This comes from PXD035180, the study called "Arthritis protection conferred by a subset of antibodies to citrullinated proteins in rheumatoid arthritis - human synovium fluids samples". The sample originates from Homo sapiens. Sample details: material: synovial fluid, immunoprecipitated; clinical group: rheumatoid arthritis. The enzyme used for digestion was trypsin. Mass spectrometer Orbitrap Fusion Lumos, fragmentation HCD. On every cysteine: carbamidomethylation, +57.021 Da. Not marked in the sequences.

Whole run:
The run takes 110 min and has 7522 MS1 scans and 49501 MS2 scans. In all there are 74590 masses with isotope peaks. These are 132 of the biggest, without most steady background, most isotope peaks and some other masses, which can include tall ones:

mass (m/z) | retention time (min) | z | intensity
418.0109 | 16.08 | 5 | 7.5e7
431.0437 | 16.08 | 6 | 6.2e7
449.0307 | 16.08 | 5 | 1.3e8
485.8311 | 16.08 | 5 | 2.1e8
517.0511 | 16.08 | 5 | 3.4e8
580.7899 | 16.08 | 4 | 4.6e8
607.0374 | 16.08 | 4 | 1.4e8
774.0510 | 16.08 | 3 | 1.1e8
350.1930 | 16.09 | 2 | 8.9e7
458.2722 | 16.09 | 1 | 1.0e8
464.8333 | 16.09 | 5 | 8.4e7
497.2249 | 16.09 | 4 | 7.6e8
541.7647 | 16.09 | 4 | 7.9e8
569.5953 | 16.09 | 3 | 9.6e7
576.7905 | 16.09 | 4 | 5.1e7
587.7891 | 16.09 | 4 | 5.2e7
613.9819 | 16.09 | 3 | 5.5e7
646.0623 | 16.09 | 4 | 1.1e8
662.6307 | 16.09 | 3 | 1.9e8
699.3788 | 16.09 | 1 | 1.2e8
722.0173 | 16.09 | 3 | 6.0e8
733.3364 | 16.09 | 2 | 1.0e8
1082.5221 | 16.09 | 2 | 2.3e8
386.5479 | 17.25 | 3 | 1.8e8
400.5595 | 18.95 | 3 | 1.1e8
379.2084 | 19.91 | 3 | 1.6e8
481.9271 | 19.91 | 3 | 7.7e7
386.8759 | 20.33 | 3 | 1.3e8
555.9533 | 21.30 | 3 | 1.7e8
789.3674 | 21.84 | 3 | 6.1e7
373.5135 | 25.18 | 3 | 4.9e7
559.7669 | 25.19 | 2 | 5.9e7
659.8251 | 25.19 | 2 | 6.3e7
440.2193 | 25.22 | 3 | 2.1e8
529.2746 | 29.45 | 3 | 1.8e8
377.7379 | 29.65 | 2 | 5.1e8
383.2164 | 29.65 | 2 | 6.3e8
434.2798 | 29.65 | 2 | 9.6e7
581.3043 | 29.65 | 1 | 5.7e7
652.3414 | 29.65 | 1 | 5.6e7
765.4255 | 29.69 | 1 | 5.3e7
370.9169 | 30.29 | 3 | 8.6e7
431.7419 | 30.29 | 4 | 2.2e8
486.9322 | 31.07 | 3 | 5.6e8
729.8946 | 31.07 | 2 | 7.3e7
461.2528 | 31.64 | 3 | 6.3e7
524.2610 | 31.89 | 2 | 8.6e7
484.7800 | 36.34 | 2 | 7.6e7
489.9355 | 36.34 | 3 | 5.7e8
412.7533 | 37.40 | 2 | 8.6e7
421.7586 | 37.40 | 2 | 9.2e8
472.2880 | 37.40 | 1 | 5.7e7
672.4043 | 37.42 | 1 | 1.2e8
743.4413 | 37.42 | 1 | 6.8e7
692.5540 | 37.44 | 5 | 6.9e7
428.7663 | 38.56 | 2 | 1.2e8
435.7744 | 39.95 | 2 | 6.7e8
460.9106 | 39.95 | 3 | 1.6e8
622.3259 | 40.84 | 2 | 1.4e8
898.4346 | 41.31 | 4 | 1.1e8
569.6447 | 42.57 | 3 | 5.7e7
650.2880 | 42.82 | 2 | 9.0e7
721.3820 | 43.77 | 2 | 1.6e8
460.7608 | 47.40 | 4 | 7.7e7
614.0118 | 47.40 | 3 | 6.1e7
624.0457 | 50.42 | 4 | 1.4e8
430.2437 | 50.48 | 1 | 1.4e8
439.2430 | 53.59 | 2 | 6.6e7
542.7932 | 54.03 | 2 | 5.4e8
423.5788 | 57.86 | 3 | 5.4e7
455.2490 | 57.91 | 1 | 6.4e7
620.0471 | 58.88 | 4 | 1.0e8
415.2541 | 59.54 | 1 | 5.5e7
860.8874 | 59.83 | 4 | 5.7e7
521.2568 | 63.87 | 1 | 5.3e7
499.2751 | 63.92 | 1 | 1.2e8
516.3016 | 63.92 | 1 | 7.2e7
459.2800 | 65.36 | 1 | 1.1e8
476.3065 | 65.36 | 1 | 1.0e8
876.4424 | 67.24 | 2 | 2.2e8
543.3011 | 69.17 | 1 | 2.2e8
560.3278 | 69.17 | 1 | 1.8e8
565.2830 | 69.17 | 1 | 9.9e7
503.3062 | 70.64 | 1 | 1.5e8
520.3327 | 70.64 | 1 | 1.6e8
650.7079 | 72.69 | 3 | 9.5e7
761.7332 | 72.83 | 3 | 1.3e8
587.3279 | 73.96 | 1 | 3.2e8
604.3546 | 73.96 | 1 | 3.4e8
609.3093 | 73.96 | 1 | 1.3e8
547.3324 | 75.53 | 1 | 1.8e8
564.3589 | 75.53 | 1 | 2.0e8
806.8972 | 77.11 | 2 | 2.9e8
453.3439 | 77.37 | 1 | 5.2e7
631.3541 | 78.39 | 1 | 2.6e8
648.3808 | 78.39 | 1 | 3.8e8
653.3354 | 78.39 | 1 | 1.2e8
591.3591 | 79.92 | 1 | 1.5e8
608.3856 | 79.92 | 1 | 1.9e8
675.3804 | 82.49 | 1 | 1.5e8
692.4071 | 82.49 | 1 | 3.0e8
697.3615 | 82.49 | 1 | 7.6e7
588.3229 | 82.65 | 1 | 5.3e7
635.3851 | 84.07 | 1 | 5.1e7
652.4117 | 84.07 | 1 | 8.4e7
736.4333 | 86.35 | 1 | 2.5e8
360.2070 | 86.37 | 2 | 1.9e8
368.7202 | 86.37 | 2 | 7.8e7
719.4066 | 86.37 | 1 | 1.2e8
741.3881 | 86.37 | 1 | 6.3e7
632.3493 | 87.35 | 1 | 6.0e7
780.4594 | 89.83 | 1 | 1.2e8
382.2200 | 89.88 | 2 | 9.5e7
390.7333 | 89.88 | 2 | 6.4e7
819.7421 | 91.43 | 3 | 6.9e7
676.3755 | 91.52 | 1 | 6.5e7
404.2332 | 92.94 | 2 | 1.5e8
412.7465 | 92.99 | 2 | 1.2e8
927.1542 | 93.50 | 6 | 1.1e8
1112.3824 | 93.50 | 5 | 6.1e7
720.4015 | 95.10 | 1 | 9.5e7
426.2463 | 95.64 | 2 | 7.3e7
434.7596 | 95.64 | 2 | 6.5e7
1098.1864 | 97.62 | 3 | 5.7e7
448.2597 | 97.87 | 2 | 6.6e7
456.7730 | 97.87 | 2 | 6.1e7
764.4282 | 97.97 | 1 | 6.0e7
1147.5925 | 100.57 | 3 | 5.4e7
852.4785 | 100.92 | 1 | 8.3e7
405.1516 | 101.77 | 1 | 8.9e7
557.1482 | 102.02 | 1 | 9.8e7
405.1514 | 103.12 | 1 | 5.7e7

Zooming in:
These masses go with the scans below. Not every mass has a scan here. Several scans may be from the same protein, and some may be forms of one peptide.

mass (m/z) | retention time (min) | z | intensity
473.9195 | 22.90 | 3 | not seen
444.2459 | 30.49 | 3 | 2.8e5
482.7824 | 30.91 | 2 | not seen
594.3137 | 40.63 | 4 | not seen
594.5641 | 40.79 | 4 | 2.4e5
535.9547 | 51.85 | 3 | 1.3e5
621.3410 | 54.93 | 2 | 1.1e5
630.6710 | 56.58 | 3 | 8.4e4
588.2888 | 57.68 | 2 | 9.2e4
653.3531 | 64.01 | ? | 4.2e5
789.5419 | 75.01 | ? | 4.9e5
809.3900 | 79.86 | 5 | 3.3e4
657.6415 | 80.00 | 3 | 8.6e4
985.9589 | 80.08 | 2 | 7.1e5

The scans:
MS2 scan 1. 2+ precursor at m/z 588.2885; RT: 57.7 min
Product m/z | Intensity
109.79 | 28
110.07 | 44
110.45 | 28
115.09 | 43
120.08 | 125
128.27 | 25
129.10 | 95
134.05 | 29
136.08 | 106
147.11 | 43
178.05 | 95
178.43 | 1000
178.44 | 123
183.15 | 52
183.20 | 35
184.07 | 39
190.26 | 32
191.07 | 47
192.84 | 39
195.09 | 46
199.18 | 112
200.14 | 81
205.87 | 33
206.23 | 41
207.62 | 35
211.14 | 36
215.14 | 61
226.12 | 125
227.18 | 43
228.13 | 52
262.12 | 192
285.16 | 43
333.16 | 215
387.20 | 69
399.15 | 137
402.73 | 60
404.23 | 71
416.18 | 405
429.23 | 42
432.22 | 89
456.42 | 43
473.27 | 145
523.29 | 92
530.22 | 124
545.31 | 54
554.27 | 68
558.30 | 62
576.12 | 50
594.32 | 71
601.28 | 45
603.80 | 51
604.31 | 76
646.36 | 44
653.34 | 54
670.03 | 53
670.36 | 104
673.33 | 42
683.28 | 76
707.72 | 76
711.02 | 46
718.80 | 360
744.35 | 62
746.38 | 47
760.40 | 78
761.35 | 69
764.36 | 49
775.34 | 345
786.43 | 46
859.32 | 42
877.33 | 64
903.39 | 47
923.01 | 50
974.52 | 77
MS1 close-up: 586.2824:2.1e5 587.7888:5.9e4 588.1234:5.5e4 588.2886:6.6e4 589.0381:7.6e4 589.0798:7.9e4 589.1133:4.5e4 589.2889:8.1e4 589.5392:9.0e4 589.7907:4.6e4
Peptide: FNAVLTNPQGD, 99%
Peak labels:
134.05,y1
191.07,y2
416.18,y4
530.22,y5
744.35,y7
262.12,b2
333.16,b3
432.22,b4
545.31,b5
646.36,b6
760.40,b7
399.15,y4-NH3
404.23,a4
285.16,internal-NAV
120.08,imm. F

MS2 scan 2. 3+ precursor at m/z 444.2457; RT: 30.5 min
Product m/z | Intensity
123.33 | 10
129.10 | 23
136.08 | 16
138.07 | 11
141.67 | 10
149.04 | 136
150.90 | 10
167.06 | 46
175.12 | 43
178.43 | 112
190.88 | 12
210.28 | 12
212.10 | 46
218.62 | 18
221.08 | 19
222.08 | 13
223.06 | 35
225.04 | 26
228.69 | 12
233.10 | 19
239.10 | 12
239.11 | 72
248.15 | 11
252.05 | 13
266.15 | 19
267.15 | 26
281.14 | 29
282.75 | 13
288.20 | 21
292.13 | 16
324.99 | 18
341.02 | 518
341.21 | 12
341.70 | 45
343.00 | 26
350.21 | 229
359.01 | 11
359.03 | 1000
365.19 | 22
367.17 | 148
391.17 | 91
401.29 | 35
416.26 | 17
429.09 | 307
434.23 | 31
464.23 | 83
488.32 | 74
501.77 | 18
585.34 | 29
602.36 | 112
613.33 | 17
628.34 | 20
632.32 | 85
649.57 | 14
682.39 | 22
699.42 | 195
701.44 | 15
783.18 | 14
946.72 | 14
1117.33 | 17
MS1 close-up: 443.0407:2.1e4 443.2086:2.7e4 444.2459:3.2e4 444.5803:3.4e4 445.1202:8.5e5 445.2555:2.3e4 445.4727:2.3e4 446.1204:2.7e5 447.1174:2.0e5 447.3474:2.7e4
Peptide: THQPPAPNSLIR, 99%
Peak labels:
175.12,y1
288.20,y2
401.29,y3
488.32,y4
602.36,y5
699.42,y6
350.21,y6++
239.11,b2
367.17,b3
464.23,b4
281.14,b5++
632.32,b6
365.19,b7++
585.34,y5-NH3
682.39,y6-NH3
341.21,y6-H2O++
341.70,y6-NH3++
266.15,internal-PPA

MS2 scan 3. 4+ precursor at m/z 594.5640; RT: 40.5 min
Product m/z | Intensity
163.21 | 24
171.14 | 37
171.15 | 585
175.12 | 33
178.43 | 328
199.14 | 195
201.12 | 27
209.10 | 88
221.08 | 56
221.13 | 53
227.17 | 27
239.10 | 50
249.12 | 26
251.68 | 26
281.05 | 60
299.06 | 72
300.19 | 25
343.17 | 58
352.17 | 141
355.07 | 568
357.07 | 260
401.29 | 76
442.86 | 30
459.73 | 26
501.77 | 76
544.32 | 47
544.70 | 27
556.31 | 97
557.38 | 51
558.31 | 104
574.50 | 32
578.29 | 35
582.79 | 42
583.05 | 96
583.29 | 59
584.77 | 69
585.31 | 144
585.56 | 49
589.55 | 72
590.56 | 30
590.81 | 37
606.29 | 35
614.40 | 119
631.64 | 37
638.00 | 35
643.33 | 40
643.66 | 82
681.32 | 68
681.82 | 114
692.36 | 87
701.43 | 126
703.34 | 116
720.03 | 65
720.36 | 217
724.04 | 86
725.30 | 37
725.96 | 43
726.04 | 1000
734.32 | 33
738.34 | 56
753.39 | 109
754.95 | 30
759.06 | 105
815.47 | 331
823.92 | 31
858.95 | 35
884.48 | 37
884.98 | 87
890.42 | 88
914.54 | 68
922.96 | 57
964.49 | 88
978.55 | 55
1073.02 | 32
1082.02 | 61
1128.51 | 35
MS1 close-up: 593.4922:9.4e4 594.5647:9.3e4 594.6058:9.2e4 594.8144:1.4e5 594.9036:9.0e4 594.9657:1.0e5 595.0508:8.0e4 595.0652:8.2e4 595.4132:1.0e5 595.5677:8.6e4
Peptide: VVTFCGHTSKTNQVNSGGVLLR via the M+1 peak, 99%
Peak labels:
175.12,y1
401.29,y3
557.38,y5
614.40,y6
701.43,y7
815.47,y8
914.54,y9
884.48,y17++
964.49,y18++
643.33,y18+++
692.36,y19+++
726.04,y20+++
759.06,y21+++
199.14,b2
300.19,b3
171.15,a2
643.66,y18+++ isotope
884.98,y17++ isotope

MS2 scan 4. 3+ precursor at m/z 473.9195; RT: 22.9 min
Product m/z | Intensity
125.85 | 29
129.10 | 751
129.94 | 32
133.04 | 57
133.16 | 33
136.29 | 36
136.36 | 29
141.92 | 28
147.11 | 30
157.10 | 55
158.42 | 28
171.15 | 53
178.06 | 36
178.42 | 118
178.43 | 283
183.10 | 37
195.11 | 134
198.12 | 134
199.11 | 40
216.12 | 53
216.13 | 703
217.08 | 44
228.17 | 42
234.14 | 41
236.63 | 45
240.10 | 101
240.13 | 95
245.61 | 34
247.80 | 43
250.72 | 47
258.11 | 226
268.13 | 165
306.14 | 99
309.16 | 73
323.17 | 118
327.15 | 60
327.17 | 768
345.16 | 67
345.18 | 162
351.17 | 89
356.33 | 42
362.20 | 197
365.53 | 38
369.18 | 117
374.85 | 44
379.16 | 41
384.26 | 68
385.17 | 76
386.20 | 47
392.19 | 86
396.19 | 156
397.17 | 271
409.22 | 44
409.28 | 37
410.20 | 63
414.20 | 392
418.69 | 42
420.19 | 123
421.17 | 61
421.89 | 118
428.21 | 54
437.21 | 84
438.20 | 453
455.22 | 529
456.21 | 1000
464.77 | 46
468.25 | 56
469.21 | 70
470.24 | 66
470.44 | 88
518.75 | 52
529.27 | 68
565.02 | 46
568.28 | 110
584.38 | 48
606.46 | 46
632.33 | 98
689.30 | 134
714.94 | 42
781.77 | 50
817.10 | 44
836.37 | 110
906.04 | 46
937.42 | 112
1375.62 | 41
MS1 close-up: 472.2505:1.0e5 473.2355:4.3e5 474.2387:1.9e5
Peptide: GVKVVTFCGHTSK, 99%
Peak labels:
147.11,y1
234.14,y2
236.63,y4++
529.27,y5
689.30,y6
345.16,y6++
836.37,y7
418.69,y7++
937.42,y8
469.21,y8++
518.75,y9++
568.28,y10++
632.33,y11++
421.89,y11+++
157.10,b2
384.26,b4
584.38,b6
216.13,y2-H2O
455.22,y4-NH3
129.10,a2
468.25,parent-NH3+++
133.04,imm. C(cam)

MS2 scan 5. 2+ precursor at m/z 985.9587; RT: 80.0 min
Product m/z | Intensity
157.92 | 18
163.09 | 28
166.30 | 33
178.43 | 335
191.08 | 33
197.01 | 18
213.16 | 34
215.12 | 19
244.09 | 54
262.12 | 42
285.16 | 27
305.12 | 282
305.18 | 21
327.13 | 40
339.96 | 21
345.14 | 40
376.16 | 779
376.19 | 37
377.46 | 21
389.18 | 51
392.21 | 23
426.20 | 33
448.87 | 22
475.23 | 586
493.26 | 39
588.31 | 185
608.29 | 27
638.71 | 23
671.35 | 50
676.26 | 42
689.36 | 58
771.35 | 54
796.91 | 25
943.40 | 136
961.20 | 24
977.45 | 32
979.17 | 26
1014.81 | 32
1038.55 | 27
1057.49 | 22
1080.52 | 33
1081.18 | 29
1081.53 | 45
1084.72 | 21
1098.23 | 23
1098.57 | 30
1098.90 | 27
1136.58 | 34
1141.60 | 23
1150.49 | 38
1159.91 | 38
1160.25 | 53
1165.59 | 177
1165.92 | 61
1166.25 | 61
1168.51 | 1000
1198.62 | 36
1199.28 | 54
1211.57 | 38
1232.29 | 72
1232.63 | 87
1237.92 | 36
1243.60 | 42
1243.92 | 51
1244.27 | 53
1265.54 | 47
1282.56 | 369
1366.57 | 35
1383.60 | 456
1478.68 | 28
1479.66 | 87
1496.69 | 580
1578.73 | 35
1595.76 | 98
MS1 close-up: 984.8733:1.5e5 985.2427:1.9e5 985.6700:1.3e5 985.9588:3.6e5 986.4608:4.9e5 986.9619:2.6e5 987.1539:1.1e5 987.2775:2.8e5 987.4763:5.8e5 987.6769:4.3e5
Peptide: (carb)-FNAVLTNPQGDYDTSTGK, 90%
Peak labels:
305.18,y3
392.21,y4
493.26,y5
608.29,y6
771.35,y7
943.40,y9
1168.51,y11
1282.56,y12
1383.60,y13
1496.69,y14
1595.76,y15
191.08,b1
305.12,b2
376.16,b3
475.23,b4
588.31,b5
689.36,b6
1150.49,y11-H2O
1265.54,y12-NH3
1366.57,y13-NH3
1479.66,y14-NH3
1578.73,y15-NH3
671.35,b6-H2O
163.09,a1
977.45,parent-NH3++
213.16,internal-VL
285.16,internal-NAV
676.26,internal-PQGDYD

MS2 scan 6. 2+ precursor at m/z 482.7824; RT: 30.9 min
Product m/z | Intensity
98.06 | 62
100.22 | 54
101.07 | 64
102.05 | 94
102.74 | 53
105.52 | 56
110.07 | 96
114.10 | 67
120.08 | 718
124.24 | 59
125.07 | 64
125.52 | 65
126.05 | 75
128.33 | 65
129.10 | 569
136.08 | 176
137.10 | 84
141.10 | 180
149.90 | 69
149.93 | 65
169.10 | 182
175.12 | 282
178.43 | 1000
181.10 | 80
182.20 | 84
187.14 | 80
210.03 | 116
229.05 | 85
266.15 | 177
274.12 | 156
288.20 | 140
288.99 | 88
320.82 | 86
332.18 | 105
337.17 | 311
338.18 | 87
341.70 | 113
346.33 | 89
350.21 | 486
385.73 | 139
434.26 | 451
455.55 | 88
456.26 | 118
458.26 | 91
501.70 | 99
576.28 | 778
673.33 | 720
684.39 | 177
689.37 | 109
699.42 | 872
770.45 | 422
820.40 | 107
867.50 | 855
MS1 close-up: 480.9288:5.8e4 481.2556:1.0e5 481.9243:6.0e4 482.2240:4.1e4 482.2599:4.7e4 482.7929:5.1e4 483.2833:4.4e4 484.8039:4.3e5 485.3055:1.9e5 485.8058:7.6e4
Against scan 2, the neutral mass is about 366.17 Da lighter. Recurring here: scan 2's y1, y2, y6 and y6++. Shifted by that mass: scan 2's b6 to 266.15 (b3 here).
Peptide: PPAPNSLIR, 99%
Peak labels:
175.12,y1
288.20,y2
699.42,y6
350.21,y6++
770.45,y7
385.73,y7++
867.50,y8
434.26,y8++
266.15,b3
341.70,y6-NH3++

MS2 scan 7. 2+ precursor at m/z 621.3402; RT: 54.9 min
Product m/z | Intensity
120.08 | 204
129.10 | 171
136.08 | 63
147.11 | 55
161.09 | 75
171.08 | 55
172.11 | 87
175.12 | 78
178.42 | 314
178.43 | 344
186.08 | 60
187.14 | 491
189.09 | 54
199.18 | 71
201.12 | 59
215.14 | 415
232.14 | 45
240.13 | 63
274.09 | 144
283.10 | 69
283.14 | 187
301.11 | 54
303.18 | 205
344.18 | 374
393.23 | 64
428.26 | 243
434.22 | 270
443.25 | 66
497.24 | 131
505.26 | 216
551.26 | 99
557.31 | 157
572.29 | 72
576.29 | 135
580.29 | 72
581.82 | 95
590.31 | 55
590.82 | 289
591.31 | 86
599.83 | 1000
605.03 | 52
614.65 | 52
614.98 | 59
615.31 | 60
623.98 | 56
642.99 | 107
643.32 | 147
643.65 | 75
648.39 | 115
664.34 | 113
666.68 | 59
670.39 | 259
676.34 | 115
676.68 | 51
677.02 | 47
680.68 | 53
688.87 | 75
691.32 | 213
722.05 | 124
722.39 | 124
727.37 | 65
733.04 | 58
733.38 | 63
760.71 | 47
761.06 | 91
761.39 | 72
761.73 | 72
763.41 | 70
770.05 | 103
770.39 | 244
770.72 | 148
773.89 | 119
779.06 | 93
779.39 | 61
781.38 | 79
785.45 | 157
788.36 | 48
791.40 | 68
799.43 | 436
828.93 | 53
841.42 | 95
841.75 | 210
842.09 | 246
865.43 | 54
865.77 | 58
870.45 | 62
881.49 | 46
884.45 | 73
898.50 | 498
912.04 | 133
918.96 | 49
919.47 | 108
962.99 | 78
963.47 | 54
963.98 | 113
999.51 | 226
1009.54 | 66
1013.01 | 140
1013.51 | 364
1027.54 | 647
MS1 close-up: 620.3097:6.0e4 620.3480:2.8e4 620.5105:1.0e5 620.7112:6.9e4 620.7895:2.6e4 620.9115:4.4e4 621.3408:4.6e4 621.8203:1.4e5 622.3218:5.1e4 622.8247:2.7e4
Peptide: TLEVEIEPGVR, 99%
Peak labels:
175.12,y1
428.26,y4
557.31,y5
670.39,y6
799.43,y7
898.50,y8
1027.54,y9
215.14,b2
344.18,b3
443.25,b4
572.29,b5
1009.54,y9-H2O
187.14,a2
Another precursor seems to contribute: TSAGTRQPQFISRDWHGVPGQVDAAMAGR (5+), giving b2 189.09, y2 232.14, y3 303.18, y4 434.22, y5 505.26, y6 576.29, y7 691.32

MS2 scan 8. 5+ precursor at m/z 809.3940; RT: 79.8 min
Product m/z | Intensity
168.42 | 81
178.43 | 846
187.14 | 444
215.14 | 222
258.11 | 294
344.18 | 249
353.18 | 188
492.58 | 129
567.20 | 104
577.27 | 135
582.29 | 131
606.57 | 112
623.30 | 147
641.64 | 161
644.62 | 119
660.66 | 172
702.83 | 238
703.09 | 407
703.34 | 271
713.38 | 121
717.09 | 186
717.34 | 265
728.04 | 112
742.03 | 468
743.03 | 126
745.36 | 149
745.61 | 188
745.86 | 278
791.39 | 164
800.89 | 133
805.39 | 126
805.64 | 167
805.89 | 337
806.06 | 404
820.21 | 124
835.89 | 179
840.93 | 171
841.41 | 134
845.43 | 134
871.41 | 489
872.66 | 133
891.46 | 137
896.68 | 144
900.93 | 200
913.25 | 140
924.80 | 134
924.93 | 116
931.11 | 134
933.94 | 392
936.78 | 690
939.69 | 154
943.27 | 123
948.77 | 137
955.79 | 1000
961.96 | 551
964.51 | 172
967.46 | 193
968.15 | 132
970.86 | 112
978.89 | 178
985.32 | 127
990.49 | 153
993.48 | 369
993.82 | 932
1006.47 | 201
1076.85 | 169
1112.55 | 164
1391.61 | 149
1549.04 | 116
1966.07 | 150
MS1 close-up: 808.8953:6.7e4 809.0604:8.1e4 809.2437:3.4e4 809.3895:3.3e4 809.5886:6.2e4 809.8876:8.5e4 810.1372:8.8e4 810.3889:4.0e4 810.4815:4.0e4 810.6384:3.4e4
Peptide: TLEVEIEPGVRDGMEYPFIGEGEPHVDGEPGDLRFR via the M+1 peak, 60%
Peak labels:
933.94,y17++
990.49,y18++
660.66,y18+++
1112.55,y20++
742.03,y20+++
1076.85,y29+++
215.14,b2
344.18,b3
900.93,b16-H2O++
187.14,a2

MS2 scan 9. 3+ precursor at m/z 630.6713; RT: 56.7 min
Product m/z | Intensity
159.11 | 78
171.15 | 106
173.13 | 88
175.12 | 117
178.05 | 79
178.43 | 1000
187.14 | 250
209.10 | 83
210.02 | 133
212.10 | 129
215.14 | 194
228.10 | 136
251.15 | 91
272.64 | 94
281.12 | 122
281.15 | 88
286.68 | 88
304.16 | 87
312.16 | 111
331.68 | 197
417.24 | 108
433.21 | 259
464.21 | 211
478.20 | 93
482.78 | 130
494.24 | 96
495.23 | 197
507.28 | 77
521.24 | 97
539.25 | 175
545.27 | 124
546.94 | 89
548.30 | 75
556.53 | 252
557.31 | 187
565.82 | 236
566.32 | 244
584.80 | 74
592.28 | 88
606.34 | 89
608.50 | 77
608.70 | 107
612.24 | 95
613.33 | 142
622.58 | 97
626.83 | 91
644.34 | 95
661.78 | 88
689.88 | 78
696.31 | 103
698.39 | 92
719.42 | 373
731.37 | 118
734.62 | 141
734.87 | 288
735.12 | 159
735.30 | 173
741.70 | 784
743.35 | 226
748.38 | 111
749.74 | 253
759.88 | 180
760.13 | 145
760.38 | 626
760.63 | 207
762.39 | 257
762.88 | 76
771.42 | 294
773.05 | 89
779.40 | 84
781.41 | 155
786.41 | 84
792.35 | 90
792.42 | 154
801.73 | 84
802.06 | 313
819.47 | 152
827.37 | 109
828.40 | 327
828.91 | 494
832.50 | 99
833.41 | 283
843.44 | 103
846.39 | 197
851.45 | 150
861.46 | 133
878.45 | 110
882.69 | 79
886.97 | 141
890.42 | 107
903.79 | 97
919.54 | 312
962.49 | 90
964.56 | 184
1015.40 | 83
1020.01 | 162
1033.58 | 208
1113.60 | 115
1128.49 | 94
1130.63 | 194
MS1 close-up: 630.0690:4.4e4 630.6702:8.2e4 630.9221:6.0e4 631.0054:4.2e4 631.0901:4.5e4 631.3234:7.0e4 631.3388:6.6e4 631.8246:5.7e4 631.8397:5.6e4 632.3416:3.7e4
Peptide: QTHQPPAPNSLIRFNAV, 99%
Peak labels:
606.34,y5
719.42,y6
832.50,y7
919.54,y8
1033.58,y9
1130.63,y10
565.82,y10++
698.39,y13++
495.23,b4
592.28,b5
760.38,b7
851.45,b15++
886.97,b16++
433.21,y4-NH3
1113.60,y10-NH3
557.31,y10-NH3++
689.88,y13-NH3++
212.10,b2-H2O
478.20,b4-NH3
743.35,b7-NH3
521.24,b10-NH3++
878.45,b16-NH3++
566.32,y10++ isotope

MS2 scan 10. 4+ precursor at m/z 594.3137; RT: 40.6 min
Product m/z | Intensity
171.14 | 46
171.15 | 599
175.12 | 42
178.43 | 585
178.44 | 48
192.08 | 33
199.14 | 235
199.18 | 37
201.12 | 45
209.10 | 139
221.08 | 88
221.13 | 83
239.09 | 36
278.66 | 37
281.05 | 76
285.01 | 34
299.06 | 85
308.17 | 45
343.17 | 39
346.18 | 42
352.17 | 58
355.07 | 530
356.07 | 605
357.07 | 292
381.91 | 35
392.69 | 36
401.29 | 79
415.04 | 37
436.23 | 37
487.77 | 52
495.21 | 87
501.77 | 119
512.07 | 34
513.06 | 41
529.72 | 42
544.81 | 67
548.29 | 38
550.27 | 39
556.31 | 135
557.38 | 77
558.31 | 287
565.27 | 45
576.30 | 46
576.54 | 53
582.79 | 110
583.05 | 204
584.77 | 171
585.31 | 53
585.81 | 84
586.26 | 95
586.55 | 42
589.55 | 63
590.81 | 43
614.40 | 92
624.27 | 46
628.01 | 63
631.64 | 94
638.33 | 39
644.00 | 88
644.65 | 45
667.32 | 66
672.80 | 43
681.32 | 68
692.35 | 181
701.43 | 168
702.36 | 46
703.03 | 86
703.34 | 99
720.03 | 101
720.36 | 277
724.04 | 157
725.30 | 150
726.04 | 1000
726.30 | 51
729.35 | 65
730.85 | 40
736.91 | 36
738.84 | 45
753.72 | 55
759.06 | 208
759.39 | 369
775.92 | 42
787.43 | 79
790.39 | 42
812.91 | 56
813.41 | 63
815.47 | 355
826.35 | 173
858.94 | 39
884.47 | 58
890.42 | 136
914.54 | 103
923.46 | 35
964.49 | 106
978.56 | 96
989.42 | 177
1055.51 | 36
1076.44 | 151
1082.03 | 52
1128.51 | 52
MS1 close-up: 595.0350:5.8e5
Peptide: VVTFCGHTSKTNQVNSGGVLLR, 99%
Peak labels:
175.12,y1
401.29,y3
557.38,y5
614.40,y6
701.43,y7
815.47,y8
914.54,y9
736.91,y14++
787.43,y15++
884.47,y17++
964.49,y18++
692.35,y19+++
726.04,y20+++
759.06,y21+++
199.14,b2
730.85,b13++
550.27,b10-H2O++
171.15,a2
759.39,y21+++ isotope
Another precursor seems to contribute: LSYTCEGGFR (2+), giving b2 201.12, y4 436.23, y5 565.27, y6 725.30, y7 826.35, y8 989.42, y9 1076.44

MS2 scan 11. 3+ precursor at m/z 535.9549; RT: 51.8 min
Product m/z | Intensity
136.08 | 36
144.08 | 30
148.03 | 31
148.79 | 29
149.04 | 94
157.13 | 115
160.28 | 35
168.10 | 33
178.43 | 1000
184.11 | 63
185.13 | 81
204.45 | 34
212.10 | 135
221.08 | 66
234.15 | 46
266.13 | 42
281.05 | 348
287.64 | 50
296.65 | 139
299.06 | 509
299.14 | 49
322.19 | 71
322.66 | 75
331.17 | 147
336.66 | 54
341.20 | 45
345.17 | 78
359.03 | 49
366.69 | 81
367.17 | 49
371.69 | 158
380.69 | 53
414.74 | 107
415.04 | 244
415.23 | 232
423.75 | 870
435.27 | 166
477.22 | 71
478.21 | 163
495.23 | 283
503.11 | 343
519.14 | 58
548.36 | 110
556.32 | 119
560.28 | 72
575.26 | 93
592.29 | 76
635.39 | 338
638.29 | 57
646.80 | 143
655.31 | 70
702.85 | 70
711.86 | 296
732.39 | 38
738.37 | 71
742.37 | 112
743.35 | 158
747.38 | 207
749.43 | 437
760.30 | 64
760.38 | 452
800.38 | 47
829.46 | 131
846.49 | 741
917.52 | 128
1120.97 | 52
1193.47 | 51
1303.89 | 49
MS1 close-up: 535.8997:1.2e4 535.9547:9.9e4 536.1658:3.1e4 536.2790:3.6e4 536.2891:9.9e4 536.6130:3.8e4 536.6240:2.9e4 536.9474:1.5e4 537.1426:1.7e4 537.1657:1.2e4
Compared with scan 9, this peptide measures about 284.15 Da lighter. Shared peaks include scan 9's b4, b5 and b7. Moved by the same mass: that scan's y5 to 322.19 (y2 here), y6 to 435.27 (y3 here), y7 to 548.36 (y4 here), y8 to 635.39 (y5 here), y9 to 749.43 (y6 here).
Peptide: QTHQPPAPNSLIRF, 99%
Peak labels:
322.19,y2
435.27,y3
548.36,y4
635.39,y5
749.43,y6
846.49,y7
423.75,y7++
917.52,y8
556.32,y10++
367.17,b3
495.23,b4
592.29,b5
296.65,b5++
345.17,b6++
760.38,b7
380.69,b7++
829.46,y7-NH3
414.74,y7-H2O++
415.23,y7-NH3++
212.10,b2-H2O
477.22,b4-H2O
478.21,b4-NH3
575.26,b5-NH3
287.64,b5-H2O++
336.66,b6-NH3++
742.37,b7-H2O
743.35,b7-NH3
371.69,b7-H2O++
266.13,internal-HQ
299.14,internal-PNS

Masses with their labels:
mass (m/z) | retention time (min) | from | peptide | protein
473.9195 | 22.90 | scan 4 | GVKVVTFCGHTSK | C1QC
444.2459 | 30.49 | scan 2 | THQPPAPNSLIR | C1QC
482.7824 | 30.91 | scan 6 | PPAPNSLIR | C1QC
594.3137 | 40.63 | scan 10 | VVTFCGHTSKTNQVNSGGVLLR | C1QC
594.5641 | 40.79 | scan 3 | VVTFCGHTSKTNQVNSGGVLLR via the M+1 peak | C1QC
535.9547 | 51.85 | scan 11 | QTHQPPAPNSLIRF | C1QC
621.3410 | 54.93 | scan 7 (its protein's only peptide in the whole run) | TLEVEIEPGVR | DNAJB11 (rests on one peptide)
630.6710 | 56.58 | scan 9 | QTHQPPAPNSLIRFNAV | C1QC
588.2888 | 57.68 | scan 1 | FNAVLTNPQGD | C1QC
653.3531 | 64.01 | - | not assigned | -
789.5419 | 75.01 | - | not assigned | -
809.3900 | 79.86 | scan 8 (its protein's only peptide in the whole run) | TLEVEIEPGVRDGMEYPFIGEGEPHVDGEPGDLRFR via the M+1 peak (uncertain) | DNAJB11, if the peptide is right (rests on one peptide)
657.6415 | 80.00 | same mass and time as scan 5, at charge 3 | (carb)-FNAVLTNPQGDYDTSTGK | C1QC
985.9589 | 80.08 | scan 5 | (carb)-FNAVLTNPQGDYDTSTGK | C1QC

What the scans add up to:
- Scans 1, 2, 3, 4, 5, 6, 9, 10 and 11: 8 peptides of Complement C1q subcomponent subunit C (C1QC, P02747). These scans cover residues 127-157 and 186-210 of its 245 residues.